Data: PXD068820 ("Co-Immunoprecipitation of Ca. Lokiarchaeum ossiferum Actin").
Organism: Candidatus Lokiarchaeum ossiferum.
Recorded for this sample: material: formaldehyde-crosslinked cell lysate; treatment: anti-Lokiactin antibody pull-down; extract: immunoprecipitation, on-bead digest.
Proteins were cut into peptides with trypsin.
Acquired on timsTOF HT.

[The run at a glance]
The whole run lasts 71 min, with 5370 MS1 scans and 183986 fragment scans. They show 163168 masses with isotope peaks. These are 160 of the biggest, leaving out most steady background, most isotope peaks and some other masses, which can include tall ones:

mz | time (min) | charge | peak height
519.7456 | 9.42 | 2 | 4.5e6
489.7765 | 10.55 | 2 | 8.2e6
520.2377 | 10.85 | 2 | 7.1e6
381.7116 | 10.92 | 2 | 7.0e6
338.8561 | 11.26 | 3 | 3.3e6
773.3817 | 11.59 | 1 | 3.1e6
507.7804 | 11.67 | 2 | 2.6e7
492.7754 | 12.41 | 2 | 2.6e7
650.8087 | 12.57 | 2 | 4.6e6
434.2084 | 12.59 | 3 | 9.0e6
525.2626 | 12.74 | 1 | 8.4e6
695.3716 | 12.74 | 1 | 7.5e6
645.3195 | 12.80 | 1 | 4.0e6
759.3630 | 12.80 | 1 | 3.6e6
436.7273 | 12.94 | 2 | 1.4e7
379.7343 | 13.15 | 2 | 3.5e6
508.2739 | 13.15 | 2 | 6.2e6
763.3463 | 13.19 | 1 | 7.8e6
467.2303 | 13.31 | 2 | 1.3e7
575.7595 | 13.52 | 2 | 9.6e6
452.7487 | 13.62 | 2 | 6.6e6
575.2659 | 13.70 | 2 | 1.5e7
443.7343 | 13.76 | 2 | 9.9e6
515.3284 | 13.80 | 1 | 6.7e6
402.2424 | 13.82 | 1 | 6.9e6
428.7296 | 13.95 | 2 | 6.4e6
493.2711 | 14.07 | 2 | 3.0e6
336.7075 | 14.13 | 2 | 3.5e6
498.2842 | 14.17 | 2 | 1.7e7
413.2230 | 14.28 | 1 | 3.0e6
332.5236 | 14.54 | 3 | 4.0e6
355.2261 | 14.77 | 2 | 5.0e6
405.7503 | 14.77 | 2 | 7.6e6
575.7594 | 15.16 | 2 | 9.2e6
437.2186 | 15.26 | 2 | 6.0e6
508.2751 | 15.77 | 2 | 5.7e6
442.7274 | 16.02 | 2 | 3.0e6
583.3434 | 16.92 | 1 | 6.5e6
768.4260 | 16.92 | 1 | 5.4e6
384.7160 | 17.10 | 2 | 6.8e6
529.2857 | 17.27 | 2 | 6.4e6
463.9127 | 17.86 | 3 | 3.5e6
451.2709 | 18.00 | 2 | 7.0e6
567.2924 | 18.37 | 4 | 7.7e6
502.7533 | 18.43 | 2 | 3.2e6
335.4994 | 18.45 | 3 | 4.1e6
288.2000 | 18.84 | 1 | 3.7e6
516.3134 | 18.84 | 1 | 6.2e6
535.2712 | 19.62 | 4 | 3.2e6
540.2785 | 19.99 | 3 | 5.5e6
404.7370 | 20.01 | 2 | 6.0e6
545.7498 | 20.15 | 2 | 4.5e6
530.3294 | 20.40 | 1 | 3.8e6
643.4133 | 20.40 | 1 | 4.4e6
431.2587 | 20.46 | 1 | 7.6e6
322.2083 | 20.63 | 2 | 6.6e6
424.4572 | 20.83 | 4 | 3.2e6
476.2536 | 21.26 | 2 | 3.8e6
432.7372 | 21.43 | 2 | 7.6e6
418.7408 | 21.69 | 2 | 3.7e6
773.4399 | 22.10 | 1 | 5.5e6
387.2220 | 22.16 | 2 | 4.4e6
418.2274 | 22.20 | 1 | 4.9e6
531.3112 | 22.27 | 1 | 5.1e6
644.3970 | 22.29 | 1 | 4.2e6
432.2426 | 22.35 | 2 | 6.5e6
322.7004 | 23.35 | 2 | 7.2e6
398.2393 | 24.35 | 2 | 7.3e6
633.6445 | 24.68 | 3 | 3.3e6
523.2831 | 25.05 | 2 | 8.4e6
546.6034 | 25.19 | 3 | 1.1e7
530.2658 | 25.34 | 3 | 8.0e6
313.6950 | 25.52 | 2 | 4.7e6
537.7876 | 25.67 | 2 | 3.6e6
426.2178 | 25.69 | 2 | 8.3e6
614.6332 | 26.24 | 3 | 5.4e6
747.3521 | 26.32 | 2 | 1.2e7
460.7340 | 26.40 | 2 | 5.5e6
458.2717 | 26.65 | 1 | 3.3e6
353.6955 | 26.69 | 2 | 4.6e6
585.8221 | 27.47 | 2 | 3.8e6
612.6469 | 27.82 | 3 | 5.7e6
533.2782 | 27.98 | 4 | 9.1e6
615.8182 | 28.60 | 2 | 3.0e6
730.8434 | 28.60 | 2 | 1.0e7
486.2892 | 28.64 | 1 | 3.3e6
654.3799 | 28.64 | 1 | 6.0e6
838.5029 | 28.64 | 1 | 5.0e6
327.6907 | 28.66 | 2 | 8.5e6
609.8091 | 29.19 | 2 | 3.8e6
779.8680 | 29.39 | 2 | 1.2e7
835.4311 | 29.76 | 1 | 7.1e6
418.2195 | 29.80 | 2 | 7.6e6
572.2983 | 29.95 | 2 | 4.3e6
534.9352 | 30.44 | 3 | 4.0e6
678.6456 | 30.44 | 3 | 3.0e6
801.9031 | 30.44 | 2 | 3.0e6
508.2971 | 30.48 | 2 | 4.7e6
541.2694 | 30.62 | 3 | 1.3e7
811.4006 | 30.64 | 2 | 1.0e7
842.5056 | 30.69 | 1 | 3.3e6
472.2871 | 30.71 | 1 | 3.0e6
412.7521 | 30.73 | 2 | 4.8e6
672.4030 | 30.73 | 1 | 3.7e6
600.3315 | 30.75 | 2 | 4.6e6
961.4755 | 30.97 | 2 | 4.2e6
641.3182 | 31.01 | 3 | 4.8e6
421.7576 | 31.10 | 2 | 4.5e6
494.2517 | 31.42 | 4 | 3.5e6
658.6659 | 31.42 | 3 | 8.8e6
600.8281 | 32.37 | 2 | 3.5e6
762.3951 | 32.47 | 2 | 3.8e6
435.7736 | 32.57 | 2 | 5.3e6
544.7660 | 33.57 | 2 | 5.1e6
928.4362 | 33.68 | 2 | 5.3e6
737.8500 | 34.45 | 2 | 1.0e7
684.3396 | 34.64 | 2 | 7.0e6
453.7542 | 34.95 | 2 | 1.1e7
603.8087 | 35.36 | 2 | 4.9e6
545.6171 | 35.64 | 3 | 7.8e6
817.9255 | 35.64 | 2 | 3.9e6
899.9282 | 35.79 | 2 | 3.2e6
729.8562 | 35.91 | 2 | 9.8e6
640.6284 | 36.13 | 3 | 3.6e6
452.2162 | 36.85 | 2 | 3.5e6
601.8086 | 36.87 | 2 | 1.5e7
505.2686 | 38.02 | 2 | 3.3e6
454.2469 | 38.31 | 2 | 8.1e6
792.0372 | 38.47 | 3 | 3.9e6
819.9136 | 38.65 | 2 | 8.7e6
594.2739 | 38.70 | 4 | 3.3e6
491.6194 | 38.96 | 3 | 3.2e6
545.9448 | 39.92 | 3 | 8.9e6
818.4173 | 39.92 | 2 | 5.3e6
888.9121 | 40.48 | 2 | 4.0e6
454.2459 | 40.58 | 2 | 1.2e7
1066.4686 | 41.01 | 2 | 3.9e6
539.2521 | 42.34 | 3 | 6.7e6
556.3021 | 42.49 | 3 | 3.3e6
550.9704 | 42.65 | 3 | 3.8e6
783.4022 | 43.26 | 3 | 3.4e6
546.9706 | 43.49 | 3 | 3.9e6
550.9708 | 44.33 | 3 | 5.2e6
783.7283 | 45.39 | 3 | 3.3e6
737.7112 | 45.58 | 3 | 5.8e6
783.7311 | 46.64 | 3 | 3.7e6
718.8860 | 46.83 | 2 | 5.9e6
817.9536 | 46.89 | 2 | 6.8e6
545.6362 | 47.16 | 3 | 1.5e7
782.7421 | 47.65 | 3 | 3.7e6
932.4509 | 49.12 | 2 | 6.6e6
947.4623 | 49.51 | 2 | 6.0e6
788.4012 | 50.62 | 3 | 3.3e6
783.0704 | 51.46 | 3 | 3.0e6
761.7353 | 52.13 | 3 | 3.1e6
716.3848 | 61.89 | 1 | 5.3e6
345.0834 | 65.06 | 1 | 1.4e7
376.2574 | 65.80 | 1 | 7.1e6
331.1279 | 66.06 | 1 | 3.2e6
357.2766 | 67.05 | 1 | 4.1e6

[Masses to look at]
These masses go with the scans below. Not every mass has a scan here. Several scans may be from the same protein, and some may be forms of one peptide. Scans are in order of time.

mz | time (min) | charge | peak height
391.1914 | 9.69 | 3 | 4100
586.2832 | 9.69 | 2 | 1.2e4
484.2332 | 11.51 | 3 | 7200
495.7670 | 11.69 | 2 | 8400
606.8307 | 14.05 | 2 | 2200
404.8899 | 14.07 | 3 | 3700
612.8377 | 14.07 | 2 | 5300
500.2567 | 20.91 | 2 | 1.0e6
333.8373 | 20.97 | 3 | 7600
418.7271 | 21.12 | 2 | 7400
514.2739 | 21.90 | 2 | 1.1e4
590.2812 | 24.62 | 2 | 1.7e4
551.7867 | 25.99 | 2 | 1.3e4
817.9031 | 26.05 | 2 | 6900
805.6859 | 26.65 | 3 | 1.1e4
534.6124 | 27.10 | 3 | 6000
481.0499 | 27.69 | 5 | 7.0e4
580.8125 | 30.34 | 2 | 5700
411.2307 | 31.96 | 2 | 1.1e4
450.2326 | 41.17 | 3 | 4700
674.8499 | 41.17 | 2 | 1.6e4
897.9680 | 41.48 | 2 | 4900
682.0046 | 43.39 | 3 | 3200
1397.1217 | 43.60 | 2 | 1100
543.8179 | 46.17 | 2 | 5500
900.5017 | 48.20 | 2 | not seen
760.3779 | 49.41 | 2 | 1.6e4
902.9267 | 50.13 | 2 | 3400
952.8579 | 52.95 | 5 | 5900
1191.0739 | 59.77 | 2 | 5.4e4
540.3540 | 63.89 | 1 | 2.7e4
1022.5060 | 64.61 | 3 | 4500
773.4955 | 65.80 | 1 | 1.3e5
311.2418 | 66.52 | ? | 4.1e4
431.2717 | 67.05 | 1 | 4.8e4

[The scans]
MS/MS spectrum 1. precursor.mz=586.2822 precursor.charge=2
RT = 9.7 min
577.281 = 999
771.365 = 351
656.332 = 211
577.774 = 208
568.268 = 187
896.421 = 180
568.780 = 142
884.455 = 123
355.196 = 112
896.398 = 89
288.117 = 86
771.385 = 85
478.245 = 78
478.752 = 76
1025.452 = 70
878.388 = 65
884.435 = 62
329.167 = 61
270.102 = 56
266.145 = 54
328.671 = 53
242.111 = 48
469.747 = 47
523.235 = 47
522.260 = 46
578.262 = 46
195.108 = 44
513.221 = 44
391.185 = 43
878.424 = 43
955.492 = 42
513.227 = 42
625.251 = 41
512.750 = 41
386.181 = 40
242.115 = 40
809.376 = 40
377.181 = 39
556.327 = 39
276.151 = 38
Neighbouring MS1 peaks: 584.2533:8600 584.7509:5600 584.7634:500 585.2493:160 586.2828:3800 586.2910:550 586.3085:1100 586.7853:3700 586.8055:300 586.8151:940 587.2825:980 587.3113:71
Leading candidate: ESAIDHKDEK
Estimated confidence: 99%
Matched peaks:
- 276.151: y2
- 288.117: b3
- 328.671: y5^2
- 377.181: y6-H2O^2
- 386.181: y6^2
- 391.185: y3
- 478.245: y8^2
- 512.750: y9-H2O^2
- 513.227: b9^2
- 577.281: precursor-H2O^2
- 577.774: precursor-NH3^2
- 656.332: y5
- 771.365: y6
- 878.388: b8-H2O
- 884.455: y7
- 896.421: b8
- 955.492: y8
- 1025.452: b9

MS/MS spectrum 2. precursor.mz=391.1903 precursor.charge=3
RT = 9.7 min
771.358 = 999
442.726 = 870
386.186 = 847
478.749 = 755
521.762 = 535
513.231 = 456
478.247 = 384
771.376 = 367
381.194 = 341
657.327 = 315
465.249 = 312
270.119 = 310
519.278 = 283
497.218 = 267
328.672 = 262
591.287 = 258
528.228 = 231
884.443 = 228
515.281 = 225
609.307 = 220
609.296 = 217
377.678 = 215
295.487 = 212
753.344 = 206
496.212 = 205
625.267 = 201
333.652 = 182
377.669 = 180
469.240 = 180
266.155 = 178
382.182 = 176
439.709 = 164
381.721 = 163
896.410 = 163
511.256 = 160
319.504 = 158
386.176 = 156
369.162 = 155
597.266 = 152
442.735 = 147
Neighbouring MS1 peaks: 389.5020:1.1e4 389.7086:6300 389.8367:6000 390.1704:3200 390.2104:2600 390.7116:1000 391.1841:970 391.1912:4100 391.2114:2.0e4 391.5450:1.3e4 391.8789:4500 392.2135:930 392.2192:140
The same neutral mass as scan 1, at another charge and at about the same time. Recurring here: scan 1's b8, b9^2, y5^2, y6, y6^2, y7 and y8^2.
Leading candidate: ESAIDHKDEK
Estimated confidence: 99%
Matched peaks:
- 295.487: y7^3
- 328.672: y5^2
- 377.669: y6-NH3^2
- 386.186: y6^2
- 439.709: b8-H2O^2
- 442.726: y7^2
- 469.240: y8-H2O^2
- 478.247: y8^2
- 496.212: internal DHKD
- 513.231: b9^2
- 519.278: y4
- 521.762: y9^2
- 771.358: y6
- 884.443: y7
- 896.410: b8

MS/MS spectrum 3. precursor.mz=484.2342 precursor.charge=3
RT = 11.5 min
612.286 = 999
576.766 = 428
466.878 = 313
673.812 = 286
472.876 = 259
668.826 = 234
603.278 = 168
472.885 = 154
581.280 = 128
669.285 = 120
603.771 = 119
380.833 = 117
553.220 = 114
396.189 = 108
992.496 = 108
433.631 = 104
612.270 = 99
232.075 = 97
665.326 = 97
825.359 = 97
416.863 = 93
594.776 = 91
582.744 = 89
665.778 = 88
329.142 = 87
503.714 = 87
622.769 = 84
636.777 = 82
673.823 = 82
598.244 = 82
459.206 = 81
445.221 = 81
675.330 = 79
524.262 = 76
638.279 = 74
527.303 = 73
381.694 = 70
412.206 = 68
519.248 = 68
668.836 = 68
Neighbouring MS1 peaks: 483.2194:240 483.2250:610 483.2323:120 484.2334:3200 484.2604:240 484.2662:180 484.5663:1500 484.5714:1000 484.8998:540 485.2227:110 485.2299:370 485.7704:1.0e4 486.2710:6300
Leading candidate: NLAC[Carbamidomethyl]NVDHKHDK
Estimated confidence: 90%
Matched peaks:
- 459.206: b4
- 527.303: y4
- 576.766: y9^2
- 603.278: y10-H2O^2
- 603.771: y10-NH3^2
- 612.286: y10^2
- 668.826: y11^2
- 992.496: y8

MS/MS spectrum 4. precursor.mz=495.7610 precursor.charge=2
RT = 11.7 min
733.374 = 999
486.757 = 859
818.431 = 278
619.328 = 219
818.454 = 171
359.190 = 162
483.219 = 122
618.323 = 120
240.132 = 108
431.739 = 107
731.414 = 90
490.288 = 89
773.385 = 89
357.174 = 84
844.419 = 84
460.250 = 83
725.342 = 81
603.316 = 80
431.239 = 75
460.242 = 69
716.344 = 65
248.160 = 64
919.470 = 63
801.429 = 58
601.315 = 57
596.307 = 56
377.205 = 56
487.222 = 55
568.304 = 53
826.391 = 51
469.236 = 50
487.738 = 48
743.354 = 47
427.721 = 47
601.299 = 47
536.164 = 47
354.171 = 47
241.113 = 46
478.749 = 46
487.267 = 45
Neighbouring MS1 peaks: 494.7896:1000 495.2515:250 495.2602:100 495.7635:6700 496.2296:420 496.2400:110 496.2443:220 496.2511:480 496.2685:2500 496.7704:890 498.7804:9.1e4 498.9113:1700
Leading candidate: EKNELETK
Estimated confidence: 99%
Matched peaks:
- 240.132: b2-H2O
- 248.160: y2
- 354.171: b3-H2O
- 359.190: y3-H2O
- 377.205: y3
- 431.239: y7^2
- 483.219: b4-H2O
- 486.757: precursor-H2O^2
- 490.288: y4
- 596.307: b5-H2O
- 601.315: y5-H2O
- 619.328: y5
- 716.344: y6-NH3
- 725.342: b6-H2O
- 733.374: y6
- 743.354: b6
- 826.391: b7-H2O
- 844.419: b7

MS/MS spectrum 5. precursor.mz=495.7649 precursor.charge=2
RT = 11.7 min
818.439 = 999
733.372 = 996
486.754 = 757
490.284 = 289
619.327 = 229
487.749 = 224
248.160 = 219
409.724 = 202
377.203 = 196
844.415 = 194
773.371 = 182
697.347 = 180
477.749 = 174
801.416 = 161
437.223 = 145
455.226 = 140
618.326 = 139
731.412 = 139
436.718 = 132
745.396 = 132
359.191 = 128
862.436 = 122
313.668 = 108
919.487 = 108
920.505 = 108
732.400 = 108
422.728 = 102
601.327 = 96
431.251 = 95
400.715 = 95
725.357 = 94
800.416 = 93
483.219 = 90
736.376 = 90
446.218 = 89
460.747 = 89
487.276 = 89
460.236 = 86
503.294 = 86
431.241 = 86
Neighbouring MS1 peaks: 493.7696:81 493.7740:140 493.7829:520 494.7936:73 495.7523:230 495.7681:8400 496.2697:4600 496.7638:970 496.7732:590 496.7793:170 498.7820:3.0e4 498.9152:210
The same precursor as scan 4 and at about the same time. Shared peaks include scan 4's b7, y2, y3, y4, y5, y6 and y7^2.
Leading candidate: EKNELETK
Estimated confidence: 90%
Matched peaks:
- 248.160: y2
- 359.191: y3-H2O
- 377.203: y3
- 422.728: y7-NH3^2
- 431.241: y7^2
- 483.219: b4-H2O
- 486.754: precursor-H2O^2
- 490.284: y4
- 601.327: y5-H2O
- 619.327: y5
- 725.357: b6-H2O
- 733.372: y6
- 844.415: b7

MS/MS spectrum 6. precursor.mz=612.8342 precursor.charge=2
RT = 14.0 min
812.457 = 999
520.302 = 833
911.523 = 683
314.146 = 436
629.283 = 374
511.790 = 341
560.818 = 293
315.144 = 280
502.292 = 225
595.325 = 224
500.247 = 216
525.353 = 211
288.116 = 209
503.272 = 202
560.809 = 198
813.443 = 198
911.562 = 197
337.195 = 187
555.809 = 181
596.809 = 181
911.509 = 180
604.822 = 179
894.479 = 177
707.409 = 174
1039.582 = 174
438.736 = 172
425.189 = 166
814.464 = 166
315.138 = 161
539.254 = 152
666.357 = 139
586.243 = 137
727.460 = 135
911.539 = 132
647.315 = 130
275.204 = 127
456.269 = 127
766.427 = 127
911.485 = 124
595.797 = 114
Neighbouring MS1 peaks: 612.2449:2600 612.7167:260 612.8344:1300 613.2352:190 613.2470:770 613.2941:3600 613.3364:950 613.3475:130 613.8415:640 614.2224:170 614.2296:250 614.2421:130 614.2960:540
Leading candidate: NAQVSEAIHKK
Estimated confidence: 99%
Matched peaks:
- 275.204: y2
- 288.116: internal SEA
- 314.146: b3
- 456.269: y8^2
- 500.247: b5
- 511.790: y9-NH3^2
- 520.302: y9^2
- 525.353: y4
- 555.809: y10^2
- 629.283: b6
- 707.409: y6-H2O
- 812.457: y7
- 911.523: y8
- 1039.582: y9

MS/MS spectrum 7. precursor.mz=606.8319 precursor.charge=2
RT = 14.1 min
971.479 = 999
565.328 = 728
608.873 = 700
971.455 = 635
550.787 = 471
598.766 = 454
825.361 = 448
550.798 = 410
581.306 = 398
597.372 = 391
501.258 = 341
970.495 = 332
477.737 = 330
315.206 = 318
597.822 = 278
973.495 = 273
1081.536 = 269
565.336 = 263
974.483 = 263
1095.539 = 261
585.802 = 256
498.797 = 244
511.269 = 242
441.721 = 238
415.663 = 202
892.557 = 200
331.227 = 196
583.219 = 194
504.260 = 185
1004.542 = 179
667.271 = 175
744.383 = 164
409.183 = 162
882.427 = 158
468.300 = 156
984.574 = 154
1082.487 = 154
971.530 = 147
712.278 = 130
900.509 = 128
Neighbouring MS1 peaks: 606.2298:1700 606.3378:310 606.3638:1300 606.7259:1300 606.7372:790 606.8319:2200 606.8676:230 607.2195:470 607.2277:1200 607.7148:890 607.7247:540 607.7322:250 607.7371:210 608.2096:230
Leading candidate: LKAESESHAIK
Estimated confidence: 90%
Matched peaks:
- 441.721: b8^2
- 468.300: y4
- 477.737: y9-NH3^2
- 597.822: precursor-H2O^2
- 882.427: b8
- 971.479: y9

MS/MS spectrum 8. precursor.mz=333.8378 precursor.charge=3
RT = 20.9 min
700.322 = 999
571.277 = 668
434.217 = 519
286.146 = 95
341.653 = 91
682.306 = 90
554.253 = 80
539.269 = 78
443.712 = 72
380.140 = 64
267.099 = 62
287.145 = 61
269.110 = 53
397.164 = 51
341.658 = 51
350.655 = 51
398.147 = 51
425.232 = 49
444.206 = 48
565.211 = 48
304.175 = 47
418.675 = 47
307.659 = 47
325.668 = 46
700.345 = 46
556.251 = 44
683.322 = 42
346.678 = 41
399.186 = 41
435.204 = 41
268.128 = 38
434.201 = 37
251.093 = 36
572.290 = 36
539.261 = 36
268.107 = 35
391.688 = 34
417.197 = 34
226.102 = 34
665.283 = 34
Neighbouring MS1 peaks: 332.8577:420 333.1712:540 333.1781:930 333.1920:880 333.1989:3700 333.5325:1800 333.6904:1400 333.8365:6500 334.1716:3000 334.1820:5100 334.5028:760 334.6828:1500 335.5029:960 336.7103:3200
Leading candidate: LSVEHMQR
Estimated confidence: 98%
Matched peaks:
- 286.146: y4^2
- 341.658: y5-H2O^2
- 380.140: internal EHM-H2O
- 391.688: y6-NH3^2
- 397.164: internal HMQ
- 398.147: internal EHM
- 417.197: y3-NH3
- 434.217: y3
- 435.204: y7-NH3^2
- 443.712: y7^2
- 554.253: y4-NH3
- 571.277: y4
- 682.306: y5-H2O
- 700.322: y5

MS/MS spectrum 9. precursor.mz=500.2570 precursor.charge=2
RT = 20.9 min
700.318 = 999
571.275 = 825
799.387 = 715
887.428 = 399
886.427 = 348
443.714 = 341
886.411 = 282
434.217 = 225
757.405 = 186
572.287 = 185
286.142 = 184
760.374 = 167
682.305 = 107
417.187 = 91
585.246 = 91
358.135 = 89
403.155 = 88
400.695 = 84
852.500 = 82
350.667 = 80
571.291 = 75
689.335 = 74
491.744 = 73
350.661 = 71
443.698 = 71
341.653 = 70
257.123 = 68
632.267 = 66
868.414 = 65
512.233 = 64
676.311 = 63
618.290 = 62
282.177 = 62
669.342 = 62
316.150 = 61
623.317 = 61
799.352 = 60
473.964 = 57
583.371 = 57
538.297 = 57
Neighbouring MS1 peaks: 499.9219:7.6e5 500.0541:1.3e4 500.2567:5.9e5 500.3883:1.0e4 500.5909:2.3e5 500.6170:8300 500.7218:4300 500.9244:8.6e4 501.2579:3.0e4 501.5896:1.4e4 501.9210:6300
The same neutral mass as scan 8, in a different charge state and at about the same time. Shared peaks include that scan's y3, y4, y4^2, y5 and y7^2.
Leading candidate: LSVEHMQR
Estimated confidence: 99%
Matched peaks:
- 282.177: b3-H2O
- 286.142: y4^2
- 316.150: internal SVE
- 341.653: y5-H2O^2
- 350.661: y5^2
- 417.187: y3-NH3
- 434.217: y3
- 443.714: y7^2
- 491.744: precursor-NH3^2
- 571.275: y4
- 682.305: y5-H2O
- 700.318: y5
- 799.387: y6
- 868.414: y7-H2O
- 886.427: y7

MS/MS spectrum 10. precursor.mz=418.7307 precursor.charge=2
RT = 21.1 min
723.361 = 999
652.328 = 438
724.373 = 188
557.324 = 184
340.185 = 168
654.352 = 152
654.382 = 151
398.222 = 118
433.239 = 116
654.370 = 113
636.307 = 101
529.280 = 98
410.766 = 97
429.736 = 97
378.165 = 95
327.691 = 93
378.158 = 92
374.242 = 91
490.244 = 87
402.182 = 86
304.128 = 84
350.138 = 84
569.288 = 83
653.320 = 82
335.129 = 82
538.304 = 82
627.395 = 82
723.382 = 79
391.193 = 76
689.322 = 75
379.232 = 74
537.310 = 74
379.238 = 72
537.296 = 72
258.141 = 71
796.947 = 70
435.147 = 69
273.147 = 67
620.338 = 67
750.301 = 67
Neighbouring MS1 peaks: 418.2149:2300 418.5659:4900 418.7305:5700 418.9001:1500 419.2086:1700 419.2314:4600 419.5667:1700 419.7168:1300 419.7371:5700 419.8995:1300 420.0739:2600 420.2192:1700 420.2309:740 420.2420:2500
Leading candidate: IADYVQK
Estimated confidence: 95%
Matched peaks:
- 258.141: y2-NH3
- 374.242: y3
- 378.165: internal DYV
- 537.310: y4
- 652.328: y5
- 723.361: y6

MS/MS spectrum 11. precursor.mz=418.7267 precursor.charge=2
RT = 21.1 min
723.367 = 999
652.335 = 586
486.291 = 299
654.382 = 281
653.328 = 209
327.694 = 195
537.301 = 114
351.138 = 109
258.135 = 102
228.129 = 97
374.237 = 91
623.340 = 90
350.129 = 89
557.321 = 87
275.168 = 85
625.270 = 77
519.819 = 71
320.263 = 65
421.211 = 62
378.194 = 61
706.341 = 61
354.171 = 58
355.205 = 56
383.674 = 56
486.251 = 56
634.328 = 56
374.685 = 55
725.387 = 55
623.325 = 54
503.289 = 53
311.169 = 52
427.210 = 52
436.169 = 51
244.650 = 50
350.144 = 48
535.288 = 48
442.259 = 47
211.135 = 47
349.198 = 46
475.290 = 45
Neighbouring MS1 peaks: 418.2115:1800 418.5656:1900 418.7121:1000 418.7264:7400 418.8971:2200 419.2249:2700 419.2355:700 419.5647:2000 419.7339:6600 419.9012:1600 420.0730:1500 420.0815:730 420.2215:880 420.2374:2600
The same precursor as scan 10 and at about the same time. Shared peaks include that scan's y3, y4, y5 and y6.
Leading candidate: IADYVQK
Estimated confidence: 99%
Matched peaks:
- 275.168: y2
- 374.237: y3
- 537.301: y4
- 634.328: y5-H2O
- 652.335: y5
- 706.341: y6-NH3
- 723.367: y6

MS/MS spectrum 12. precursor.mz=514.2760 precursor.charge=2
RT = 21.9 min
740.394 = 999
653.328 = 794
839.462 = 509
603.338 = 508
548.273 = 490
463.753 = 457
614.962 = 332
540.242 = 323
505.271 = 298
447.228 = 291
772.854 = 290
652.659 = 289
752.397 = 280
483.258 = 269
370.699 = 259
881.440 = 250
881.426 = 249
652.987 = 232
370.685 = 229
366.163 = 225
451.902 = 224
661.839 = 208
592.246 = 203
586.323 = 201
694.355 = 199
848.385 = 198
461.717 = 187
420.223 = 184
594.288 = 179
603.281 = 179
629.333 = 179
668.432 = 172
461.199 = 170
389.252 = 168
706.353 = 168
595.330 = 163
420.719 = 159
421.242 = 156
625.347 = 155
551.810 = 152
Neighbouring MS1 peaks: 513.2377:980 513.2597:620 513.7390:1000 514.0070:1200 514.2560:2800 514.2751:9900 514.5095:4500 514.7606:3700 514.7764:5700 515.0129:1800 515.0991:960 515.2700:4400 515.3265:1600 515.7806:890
Leading candidate: TSVHDIVEK
Estimated confidence: 99%
Matched peaks:
- 370.699: y6^2
- 463.753: y8^2
- 505.271: precursor-H2O^2
- 540.242: b5
- 603.338: y5
- 653.328: b6
- 740.394: y6
- 752.397: b7
- 839.462: y7
- 881.440: b8

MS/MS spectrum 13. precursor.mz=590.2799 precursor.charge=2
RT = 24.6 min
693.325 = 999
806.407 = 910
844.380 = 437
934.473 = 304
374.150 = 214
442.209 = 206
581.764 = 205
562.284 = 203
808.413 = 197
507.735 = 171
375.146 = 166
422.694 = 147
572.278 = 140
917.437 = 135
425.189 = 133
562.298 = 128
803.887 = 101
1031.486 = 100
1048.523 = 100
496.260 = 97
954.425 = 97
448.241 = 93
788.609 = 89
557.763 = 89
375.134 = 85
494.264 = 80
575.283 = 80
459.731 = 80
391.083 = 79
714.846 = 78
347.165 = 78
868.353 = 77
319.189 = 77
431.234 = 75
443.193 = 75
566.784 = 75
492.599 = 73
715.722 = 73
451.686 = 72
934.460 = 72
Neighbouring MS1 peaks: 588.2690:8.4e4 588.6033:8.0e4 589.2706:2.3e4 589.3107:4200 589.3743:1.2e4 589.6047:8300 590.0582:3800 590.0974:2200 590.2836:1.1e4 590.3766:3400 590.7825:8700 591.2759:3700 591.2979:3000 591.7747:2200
Leading candidate: MNQIMNETAK
Estimated confidence: 99%
Matched peaks:
- 347.165: y6^2
- 374.150: b3
- 375.134: internal MNE
- 448.241: y4
- 562.284: y5
- 581.764: precursor-NH3^2
- 693.325: y6
- 806.407: y7
- 917.437: y8-NH3
- 934.460: y8
- 1031.486: y9-NH3
- 1048.523: y9

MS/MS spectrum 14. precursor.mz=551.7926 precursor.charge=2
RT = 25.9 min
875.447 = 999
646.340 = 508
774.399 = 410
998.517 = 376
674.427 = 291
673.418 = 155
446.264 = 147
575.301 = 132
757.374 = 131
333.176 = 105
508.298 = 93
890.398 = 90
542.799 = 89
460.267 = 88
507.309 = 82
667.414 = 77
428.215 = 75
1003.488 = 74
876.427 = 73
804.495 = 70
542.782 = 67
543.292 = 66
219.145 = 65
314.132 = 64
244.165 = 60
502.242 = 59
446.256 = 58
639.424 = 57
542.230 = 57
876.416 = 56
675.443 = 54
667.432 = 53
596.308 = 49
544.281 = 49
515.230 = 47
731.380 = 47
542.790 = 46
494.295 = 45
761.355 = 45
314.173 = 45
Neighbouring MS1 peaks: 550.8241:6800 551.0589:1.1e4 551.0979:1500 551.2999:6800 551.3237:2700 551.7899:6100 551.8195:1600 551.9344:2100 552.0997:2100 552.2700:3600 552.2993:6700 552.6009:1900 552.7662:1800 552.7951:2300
Leading candidate: NLTQAELADK
Estimated confidence: 99%
Matched peaks:
- 314.173: internal AEL
- 333.176: y3
- 446.264: y4
- 542.782: precursor-H2O^2
- 575.301: y5
- 646.340: y6
- 757.374: y7-NH3
- 774.399: y7
- 875.447: y8

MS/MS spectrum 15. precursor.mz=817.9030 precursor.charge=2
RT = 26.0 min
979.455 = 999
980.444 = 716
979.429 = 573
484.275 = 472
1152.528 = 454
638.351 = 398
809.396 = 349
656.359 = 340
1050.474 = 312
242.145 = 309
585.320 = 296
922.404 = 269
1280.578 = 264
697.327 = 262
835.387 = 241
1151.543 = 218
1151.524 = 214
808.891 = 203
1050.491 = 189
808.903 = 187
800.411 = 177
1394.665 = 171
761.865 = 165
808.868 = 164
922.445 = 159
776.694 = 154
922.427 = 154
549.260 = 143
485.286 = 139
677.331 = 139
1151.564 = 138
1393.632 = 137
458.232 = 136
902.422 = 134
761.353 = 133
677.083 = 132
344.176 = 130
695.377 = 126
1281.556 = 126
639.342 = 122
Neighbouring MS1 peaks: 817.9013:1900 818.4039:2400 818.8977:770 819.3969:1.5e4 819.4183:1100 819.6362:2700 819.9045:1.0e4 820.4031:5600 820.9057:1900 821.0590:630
Leading candidate: IQIETAGSSAQTSEGR
Estimated confidence: 99%
Matched peaks:
- 242.145: b2
- 484.275: b4
- 549.260: y5
- 585.320: b5
- 638.351: b6-H2O
- 639.342: b6-NH3
- 656.359: b6
- 695.377: b7-H2O
- 697.327: y14^2
- 761.353: y15^2
- 800.411: b8
- 808.903: precursor-H2O^2
- 809.396: precursor-NH3^2
- 835.387: y8
- 922.427: y9
- 1050.474: y11
- 1151.524: y12
- 1280.578: y13
- 1393.632: y14

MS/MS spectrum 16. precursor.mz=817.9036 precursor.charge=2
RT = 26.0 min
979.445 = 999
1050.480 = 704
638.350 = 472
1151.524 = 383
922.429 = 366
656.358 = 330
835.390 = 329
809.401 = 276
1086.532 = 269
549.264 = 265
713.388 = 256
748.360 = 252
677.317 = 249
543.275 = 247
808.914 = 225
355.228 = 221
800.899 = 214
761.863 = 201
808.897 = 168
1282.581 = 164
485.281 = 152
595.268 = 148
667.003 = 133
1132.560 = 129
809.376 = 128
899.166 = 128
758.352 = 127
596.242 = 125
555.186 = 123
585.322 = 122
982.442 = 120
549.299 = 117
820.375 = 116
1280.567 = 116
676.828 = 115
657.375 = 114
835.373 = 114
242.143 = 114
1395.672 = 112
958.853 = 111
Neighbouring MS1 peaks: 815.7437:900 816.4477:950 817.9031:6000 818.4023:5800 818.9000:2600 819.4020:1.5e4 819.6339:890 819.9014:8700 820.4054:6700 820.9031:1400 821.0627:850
The same precursor as scan 15 and at about the same time. The peaks in common include scan 15's b5, b6, y5, y8, y9, y11, y12 and y13.
Leading candidate: IQIETAGSSAQTSEGR
Estimated confidence: 99%
Matched peaks:
- 355.228: b3
- 549.264: y5
- 585.322: b5
- 638.350: b6-H2O
- 656.358: b6
- 677.317: y6
- 713.388: b7
- 748.360: y7
- 808.897: precursor-H2O^2
- 809.401: precursor-NH3^2
- 835.390: y8
- 922.429: y9
- 979.445: y10
- 1050.480: y11
- 1086.532: b11
- 1151.524: y12
- 1280.567: y13

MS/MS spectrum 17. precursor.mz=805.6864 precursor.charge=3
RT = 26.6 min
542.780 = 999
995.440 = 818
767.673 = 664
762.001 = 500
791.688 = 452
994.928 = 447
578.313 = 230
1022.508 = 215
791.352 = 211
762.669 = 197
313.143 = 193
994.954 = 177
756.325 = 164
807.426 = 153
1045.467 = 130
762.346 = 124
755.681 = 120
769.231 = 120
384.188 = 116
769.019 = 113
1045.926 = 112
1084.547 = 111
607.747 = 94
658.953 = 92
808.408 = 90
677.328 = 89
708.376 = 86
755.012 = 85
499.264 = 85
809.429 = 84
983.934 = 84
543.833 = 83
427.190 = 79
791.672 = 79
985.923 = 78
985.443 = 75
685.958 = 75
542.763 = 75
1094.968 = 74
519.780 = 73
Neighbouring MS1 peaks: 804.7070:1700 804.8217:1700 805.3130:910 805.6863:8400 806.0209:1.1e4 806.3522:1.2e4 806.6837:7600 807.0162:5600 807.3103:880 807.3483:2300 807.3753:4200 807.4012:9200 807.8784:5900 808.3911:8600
Leading candidate: unidentified

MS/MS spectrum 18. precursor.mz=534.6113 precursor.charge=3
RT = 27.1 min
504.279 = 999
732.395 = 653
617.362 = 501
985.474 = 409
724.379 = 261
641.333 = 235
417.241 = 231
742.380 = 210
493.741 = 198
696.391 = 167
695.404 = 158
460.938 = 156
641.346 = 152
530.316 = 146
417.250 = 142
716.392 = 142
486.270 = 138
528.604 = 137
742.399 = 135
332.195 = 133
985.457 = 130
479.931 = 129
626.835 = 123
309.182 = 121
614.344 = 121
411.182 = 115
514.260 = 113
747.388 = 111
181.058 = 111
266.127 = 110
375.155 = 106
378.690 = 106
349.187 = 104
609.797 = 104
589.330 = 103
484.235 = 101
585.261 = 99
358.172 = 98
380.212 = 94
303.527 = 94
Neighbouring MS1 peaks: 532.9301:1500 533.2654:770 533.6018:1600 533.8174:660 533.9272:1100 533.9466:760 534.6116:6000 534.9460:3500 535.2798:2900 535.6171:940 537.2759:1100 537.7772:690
Leading candidate: LVHQYTQDISGNVK
Estimated confidence: 90%
Matched peaks:
- 266.127: internal HQ
- 309.182: y6^2
- 358.172: internal SGNV
- 417.241: y4
- 484.235: b8-H2O^2
- 486.270: y5-H2O
- 504.279: y5
- 528.604: precursor-H2O^3
- 617.362: y6
- 641.346: b5
- 724.379: b6-H2O
- 732.395: y7
- 742.380: b6
- 985.474: b8

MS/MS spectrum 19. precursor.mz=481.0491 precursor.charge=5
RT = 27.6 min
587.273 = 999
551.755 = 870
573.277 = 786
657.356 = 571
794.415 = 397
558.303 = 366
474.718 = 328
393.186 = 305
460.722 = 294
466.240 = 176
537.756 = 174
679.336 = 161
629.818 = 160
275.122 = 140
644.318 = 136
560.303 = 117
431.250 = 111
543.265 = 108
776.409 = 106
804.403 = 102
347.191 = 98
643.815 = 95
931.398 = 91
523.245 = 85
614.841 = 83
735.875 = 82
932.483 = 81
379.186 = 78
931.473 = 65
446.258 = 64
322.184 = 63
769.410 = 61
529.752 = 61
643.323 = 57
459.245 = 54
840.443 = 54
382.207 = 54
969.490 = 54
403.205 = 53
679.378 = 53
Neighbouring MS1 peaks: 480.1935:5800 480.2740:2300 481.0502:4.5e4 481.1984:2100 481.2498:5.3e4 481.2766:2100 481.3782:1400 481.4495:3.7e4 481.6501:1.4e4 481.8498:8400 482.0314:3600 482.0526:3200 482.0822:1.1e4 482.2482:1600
Leading candidate: not identified

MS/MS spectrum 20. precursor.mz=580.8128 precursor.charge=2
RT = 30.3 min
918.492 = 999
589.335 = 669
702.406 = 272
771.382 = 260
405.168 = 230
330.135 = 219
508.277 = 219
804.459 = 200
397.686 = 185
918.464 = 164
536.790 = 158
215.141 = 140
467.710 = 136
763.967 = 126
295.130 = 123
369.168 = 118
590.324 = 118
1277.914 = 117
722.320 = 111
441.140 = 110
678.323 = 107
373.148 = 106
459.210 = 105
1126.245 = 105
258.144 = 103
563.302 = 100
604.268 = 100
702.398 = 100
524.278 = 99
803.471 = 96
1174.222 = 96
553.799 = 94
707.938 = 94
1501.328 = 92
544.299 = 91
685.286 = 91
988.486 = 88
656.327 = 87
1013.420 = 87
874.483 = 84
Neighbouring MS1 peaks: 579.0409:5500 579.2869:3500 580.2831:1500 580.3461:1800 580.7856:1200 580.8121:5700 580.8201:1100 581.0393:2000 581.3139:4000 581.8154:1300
Leading candidate: EIDTLNSQIK
Estimated confidence: 85%
Close rivals: another sequence or form (15%)
Matched peaks:
- 215.141: a2
- 459.210: b4
- 589.335: y5
- 702.406: y6
- 803.471: y7
- 918.492: y8

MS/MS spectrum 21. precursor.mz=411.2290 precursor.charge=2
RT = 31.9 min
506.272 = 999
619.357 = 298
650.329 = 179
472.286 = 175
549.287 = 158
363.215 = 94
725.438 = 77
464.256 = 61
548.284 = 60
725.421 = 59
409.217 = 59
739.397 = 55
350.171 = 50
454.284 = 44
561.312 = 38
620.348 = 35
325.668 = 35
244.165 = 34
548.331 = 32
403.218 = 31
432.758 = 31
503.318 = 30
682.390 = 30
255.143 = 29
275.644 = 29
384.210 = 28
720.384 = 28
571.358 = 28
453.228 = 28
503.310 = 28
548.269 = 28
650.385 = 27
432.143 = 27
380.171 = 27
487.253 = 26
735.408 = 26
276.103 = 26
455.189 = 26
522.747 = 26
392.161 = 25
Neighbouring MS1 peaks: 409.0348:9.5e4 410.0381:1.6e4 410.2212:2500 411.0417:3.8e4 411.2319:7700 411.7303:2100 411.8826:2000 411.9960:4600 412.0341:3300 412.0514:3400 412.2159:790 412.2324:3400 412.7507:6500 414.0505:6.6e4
Leading candidate: TTIPFSR
Estimated confidence: 85%
Close rivals: another sequence or form (15%)
Matched peaks:
- 409.217: y3
- 506.272: y4
- 619.357: y5

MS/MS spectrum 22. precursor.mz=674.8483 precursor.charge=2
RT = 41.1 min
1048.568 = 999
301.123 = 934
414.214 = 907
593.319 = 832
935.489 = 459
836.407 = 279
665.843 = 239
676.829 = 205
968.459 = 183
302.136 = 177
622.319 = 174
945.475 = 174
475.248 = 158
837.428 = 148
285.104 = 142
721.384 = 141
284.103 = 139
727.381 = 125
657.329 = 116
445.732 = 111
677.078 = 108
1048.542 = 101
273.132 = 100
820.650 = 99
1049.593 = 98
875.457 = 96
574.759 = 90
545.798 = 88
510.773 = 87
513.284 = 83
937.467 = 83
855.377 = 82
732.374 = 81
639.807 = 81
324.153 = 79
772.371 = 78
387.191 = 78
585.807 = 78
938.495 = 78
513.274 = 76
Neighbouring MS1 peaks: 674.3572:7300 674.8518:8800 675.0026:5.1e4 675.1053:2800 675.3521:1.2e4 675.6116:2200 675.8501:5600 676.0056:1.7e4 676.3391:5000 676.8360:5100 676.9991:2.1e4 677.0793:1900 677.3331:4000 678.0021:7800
Leading candidate: YHIVDVFAQEK
Estimated confidence: 99%
Matched peaks:
- 273.132: a2
- 387.191: y3-NH3
- 414.214: b3
- 475.248: y4
- 513.284: b4
- 593.319: y10^2
- 622.319: y5
- 665.843: precursor-H2O^2
- 721.384: y6
- 727.381: b6
- 836.407: y7
- 935.489: y8
- 945.475: b8
- 1048.568: y9

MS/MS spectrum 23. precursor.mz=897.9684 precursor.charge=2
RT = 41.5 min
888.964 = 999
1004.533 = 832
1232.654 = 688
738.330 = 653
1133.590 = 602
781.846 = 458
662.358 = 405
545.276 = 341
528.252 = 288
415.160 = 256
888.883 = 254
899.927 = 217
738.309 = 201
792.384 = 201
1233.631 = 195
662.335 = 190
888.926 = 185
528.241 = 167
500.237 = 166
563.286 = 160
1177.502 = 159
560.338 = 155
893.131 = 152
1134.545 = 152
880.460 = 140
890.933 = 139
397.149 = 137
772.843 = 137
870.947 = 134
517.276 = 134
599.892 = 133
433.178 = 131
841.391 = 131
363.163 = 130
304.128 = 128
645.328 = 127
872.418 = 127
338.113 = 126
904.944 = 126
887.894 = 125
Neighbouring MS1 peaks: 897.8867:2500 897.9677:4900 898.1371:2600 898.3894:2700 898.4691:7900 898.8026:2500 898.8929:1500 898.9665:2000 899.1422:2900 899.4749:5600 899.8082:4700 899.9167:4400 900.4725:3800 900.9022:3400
Leading candidate: QFSSIVETTNQTLQAK
Estimated confidence: 90%
Matched peaks:
- 363.163: b3
- 433.178: b4-NH3
- 545.276: b5-H2O
- 560.338: y5
- 563.286: b5
- 645.328: b6-NH3
- 662.358: b6
- 888.964: precursor-H2O^2
- 1004.533: y9
- 1133.590: y10
- 1232.654: y11

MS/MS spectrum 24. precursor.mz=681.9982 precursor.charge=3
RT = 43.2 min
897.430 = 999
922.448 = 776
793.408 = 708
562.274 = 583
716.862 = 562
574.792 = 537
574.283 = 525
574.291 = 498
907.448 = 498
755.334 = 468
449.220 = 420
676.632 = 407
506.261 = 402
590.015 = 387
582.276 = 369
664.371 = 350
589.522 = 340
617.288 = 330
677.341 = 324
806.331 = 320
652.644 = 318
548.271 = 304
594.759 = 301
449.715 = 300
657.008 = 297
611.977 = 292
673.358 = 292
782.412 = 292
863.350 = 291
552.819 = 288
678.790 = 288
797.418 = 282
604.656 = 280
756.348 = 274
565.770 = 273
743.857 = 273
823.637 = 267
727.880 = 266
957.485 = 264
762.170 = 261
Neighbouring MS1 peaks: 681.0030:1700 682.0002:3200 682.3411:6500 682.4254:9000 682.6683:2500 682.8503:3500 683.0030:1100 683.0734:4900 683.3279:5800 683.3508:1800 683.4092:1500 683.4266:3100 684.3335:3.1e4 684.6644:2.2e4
Leading candidate: TETLHLSDPQEEEQFLK
Estimated confidence: 90%
Matched peaks:
- 449.220: b8^2
- 565.770: y9-NH3^2
- 574.283: y9^2
- 617.288: b11-H2O^2
- 664.371: y5
- 755.334: b13^2
- 782.412: b7
- 793.408: y6
- 897.430: b8
- 907.448: y15^2
- 922.448: y7

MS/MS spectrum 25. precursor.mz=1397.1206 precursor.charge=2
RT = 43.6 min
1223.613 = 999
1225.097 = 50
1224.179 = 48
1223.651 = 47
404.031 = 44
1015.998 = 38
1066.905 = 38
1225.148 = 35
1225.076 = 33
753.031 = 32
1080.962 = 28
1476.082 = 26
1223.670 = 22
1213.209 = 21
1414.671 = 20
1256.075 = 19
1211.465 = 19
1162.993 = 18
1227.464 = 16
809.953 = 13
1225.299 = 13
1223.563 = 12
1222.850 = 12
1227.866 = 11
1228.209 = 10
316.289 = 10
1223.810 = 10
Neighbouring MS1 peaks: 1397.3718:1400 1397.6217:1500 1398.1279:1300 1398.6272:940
Leading candidate: none found

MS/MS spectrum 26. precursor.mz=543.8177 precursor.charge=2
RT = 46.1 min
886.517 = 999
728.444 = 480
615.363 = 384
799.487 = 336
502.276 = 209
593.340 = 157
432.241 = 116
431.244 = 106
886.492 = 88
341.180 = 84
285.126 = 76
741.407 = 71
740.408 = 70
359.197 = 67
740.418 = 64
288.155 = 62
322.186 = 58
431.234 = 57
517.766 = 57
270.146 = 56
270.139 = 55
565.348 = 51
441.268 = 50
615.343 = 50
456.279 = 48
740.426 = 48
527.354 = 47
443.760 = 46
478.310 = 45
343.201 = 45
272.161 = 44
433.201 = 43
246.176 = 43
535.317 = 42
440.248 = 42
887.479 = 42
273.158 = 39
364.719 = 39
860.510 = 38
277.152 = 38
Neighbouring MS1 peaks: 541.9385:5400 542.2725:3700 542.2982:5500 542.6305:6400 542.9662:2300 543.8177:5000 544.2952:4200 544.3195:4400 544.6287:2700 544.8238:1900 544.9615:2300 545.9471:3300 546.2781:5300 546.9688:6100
Leading candidate: SISALIAHFK
Estimated confidence: 99%
Matched peaks:
- 270.146: b3-H2O
- 272.161: internal ISA
- 277.152: y2-NH3
- 288.155: b3
- 322.186: internal IAH
- 341.180: b4-H2O
- 359.197: b4
- 431.244: y3
- 443.760: y8^2
- 502.276: y4
- 615.363: y5
- 728.444: y6
- 799.487: y7
- 886.517: y8

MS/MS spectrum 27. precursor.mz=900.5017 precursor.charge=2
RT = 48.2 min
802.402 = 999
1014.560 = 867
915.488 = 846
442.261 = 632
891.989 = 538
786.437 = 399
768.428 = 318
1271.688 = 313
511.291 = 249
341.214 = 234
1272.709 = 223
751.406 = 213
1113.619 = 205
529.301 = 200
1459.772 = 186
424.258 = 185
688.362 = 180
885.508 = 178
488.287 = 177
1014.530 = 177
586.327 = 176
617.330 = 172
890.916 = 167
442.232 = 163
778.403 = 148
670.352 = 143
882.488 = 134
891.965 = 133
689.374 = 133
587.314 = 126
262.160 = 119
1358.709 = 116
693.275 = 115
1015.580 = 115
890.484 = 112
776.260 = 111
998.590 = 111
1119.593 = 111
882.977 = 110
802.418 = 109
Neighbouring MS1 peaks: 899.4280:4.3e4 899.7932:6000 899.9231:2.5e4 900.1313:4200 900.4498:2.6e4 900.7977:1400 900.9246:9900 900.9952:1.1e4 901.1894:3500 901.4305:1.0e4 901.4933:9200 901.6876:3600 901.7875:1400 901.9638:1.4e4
Leading candidate: LNLTSGTVVINAENLGGK
Estimated confidence: 99%
Matched peaks:
- 341.214: b3
- 424.258: b4-H2O
- 442.261: b4
- 488.287: y5
- 511.291: b5-H2O
- 529.301: b5
- 586.327: b6
- 617.330: y6
- 670.352: b7-NH3
- 688.362: y7
- 768.428: b8-H2O
- 786.437: b8
- 802.402: y8
- 885.508: b9
- 891.989: precursor-NH3^2
- 915.488: y9
- 998.590: b10
- 1014.560: y10
- 1113.619: y11
- 1271.688: y13
- 1358.709: y14
- 1459.772: y15

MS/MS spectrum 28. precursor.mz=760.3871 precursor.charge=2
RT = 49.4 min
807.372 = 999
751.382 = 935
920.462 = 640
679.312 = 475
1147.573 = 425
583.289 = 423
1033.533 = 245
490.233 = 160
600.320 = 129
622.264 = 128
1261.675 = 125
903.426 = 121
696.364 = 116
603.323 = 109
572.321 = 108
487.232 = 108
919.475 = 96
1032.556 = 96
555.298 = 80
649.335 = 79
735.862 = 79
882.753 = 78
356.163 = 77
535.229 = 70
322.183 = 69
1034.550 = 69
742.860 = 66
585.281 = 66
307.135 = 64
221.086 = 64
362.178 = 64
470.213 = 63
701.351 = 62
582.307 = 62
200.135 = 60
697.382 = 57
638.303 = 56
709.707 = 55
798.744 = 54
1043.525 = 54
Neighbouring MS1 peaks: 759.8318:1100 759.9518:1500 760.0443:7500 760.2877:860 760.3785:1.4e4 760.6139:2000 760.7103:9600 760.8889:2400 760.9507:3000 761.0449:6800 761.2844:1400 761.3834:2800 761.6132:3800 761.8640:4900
Leading candidate: QMLNLLQENNFR
Estimated confidence: 99%
Matched peaks:
- 322.183: y2
- 356.163: b3-NH3
- 470.213: b4-NH3
- 487.232: b4
- 572.321: a5
- 582.307: b5-H2O
- 583.289: b5-NH3
- 600.320: b5
- 679.312: y5
- 696.364: y11^2
- 751.382: precursor-H2O^2
- 807.372: y6
- 903.426: y7-NH3
- 920.462: y7
- 1033.533: y8
- 1147.573: y9

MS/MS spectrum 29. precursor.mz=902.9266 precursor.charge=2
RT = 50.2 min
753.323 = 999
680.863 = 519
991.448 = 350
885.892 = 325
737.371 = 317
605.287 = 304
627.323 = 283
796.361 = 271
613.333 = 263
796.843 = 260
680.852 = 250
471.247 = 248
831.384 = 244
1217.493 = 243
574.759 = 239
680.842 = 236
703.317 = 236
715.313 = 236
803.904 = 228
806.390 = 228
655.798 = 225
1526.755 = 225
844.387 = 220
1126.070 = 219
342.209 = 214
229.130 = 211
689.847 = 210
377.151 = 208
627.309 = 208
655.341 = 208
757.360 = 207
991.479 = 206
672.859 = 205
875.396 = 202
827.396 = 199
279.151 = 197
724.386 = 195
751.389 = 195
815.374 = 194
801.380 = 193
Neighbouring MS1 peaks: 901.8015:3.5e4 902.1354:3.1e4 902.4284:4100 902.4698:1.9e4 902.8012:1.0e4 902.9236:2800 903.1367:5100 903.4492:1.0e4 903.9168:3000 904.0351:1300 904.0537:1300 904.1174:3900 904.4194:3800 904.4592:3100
Leading candidate: EVLEDEVFSMGTGTYK
Estimated confidence: 90%
Matched peaks:
- 342.209: b3
- 471.247: b4
- 715.313: b6
- 757.360: y7
- 796.361: b7-H2O
- 844.387: y8
- 991.448: y9

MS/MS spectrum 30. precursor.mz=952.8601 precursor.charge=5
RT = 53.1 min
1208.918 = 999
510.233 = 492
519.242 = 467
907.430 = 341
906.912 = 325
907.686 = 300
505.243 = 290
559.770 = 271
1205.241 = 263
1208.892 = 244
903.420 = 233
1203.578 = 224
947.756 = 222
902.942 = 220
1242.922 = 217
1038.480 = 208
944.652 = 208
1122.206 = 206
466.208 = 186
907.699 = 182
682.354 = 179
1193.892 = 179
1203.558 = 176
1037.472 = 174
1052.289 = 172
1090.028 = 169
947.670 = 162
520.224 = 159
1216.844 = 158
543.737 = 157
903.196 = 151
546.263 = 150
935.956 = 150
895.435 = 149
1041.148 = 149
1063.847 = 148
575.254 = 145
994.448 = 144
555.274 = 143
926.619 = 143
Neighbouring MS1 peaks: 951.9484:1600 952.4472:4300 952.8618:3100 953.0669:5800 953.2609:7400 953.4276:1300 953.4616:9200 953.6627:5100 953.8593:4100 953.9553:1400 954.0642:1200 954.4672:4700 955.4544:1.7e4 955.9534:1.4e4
Leading candidate: no peptide assigned

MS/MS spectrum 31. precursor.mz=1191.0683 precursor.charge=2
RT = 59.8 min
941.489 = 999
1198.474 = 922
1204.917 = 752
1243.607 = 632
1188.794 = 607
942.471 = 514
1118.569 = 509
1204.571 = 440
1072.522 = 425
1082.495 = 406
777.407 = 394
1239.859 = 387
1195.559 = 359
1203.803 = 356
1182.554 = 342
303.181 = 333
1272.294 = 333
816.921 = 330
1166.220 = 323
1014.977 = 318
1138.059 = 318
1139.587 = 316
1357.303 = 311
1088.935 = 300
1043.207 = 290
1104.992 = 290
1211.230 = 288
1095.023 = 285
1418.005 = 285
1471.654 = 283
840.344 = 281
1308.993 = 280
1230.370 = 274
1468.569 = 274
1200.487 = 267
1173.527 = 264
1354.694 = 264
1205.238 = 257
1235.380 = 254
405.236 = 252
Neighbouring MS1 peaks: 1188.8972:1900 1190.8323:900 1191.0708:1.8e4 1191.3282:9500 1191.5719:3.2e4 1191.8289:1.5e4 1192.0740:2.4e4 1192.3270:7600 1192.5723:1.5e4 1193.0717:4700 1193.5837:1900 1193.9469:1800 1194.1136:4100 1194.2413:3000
Leading candidate: unassigned

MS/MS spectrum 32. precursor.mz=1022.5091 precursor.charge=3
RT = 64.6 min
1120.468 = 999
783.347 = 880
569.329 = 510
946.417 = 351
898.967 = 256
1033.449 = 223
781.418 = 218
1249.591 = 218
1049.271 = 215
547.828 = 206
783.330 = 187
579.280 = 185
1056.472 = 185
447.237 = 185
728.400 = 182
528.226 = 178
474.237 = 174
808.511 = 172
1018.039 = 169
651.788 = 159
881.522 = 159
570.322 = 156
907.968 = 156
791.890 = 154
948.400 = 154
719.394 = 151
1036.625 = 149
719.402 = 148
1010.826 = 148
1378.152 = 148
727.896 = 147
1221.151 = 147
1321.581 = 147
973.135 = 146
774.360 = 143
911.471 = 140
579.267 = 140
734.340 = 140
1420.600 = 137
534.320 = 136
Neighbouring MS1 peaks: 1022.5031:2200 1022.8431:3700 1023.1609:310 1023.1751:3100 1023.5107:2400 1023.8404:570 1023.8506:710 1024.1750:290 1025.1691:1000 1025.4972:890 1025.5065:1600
Leading candidate: LVTPTPGLTLTC[Carbamidomethyl]TVSGFSLSSYDM[Oxidation]GW[Trp->Kynurenin]VR
Estimated confidence: 35%
Close rivals: another sequence or form (65%)
Matched peaks:
- 447.237: y3-NH3
- 651.788: y11-H2O^2
- 734.340: y12^2
- 783.347: y6
- 946.417: y7
- 1033.449: y8
- 1120.468: y9

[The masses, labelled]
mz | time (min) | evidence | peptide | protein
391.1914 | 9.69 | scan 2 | ESAIDHKDEK | Chromosome partition protein Smc (A0ABY6HSP0)
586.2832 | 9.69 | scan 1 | ESAIDHKDEK | Chromosome partition protein Smc (A0ABY6HSP0)
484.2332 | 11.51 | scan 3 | NLAC[Carbamidomethyl]NVDHKHDK | Chromosome partition protein Smc (A0ABY6HSP0)
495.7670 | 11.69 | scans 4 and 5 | EKNELETK | Chromosome partition protein Smc (A0ABY6HSP0)
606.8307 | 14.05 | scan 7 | LKAESESHAIK | Band 7 domain-containing protein (A0ABY6I1A3)
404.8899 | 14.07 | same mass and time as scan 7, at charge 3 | LKAESESHAIK | Band 7 domain-containing protein (A0ABY6I1A3)
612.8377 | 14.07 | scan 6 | NAQVSEAIHKK | Band 7 domain-containing protein (A0ABY6I1A3)
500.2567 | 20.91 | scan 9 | LSVEHMQR | PhzF family phenazine biosynthesis protein (A0ABY6HVL9)
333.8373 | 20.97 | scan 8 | LSVEHMQR | PhzF family phenazine biosynthesis protein (A0ABY6HVL9)
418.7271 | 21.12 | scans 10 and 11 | IADYVQK | Chromosome partition protein Smc (A0ABY6HSP0)
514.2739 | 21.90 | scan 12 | TSVHDIVEK | HTH cro/C1-type domain-containing protein (A0ABY6HLS8)
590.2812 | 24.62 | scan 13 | MNQIMNETAK | Chromosome partition protein Smc (A0ABY6HSP0)
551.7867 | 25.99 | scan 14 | NLTQAELADK | HTH cro/C1-type domain-containing protein (A0ABY6HLS8)
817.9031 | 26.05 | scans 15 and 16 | IQIETAGSSAQTSEGR | HTH cro/C1-type domain-containing protein (A0ABY6HLS8)
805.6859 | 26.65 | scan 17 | unknown | -
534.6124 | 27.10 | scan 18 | LVHQYTQDISGNVK | HTH cro/C1-type domain-containing protein (A0ABY6HP25)
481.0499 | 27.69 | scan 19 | unknown | -
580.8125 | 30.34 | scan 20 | EIDTLNSQIK | Chromosome partition protein Smc (A0ABY6HSP0)
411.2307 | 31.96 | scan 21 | TTIPFSR | HTH cro/C1-type domain-containing protein (A0ABY6HP25)
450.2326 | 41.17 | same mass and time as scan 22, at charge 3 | YHIVDVFAQEK | PhzF family phenazine biosynthesis protein (A0ABY6HVL9)
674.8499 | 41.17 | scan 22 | YHIVDVFAQEK | PhzF family phenazine biosynthesis protein (A0ABY6HVL9)
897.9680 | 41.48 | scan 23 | QFSSIVETTNQTLQAK | Chromosome partition protein Smc (A0ABY6HSP0)
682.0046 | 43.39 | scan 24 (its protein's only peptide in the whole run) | TETLHLSDPQEEEQFLK | HTH-type transcriptional regulator MalT (A0ABY6HX07) (rests on one peptide)
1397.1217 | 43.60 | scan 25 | unknown | -
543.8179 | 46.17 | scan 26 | SISALIAHFK | Chromosome partition protein Smc (A0ABY6HSP0)
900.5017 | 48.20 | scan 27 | LNLTSGTVVINAENLGGK | PhzF family phenazine biosynthesis protein (A0ABY6HVL9)
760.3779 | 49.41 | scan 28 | QMLNLLQENNFR | Chromosome partition protein Smc (A0ABY6HSP0)
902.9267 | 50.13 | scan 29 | EVLEDEVFSMGTGTYK | Chromosome partition protein Smc (A0ABY6HSP0)
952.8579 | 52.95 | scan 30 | unknown | -
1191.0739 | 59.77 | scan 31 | unknown | -
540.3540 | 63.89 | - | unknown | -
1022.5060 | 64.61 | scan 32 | LVTPTPGLTLTC[Carbamidomethyl]TVSGFSLSSYDM[Oxidation]GW[Trp->Kynurenin]VR (only a guess) | -
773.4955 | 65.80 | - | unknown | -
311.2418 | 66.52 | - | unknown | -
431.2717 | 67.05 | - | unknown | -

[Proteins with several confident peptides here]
- Scans 1, 2, 3, 4, 5, 10, 11, 13, 20, 23, 26, 28 and 29: 10 peptides of Chromosome partition protein Smc (NEF87_002810, A0ABY6HSP0). These scans cover residues 25-34, 42-51, 83-108, 179-185, 234-241, 296-321 and 360-383 of its 443 residues.
- Scans 6 and 7: 2 peptides of Band 7 domain-containing protein (NEF87_004764, A0ABY6I1A3). These scans cover residues 201-211 and 289-299 of its 406 residues.
- Scans 8, 9, 22 and 27: 3 peptides of PhzF family phenazine biosynthesis protein (NEF87_003860, A0ABY6HVL9). These scans cover residues 9-19, 34-41 and 103-120 of its 307 residues.
- Scans 12, 14, 15 and 16: 3 peptides of HTH cro/C1-type domain-containing protein (NEF87_000646, A0ABY6HLS8). These scans cover residues 136-151, 169-177 and 226-235 of its 288 residues.
- Scans 18 and 21: 2 peptides of HTH cro/C1-type domain-containing protein (NEF87_000566, A0ABY6HP25). These scans cover residues 132-138 and 199-212 of its 302 residues.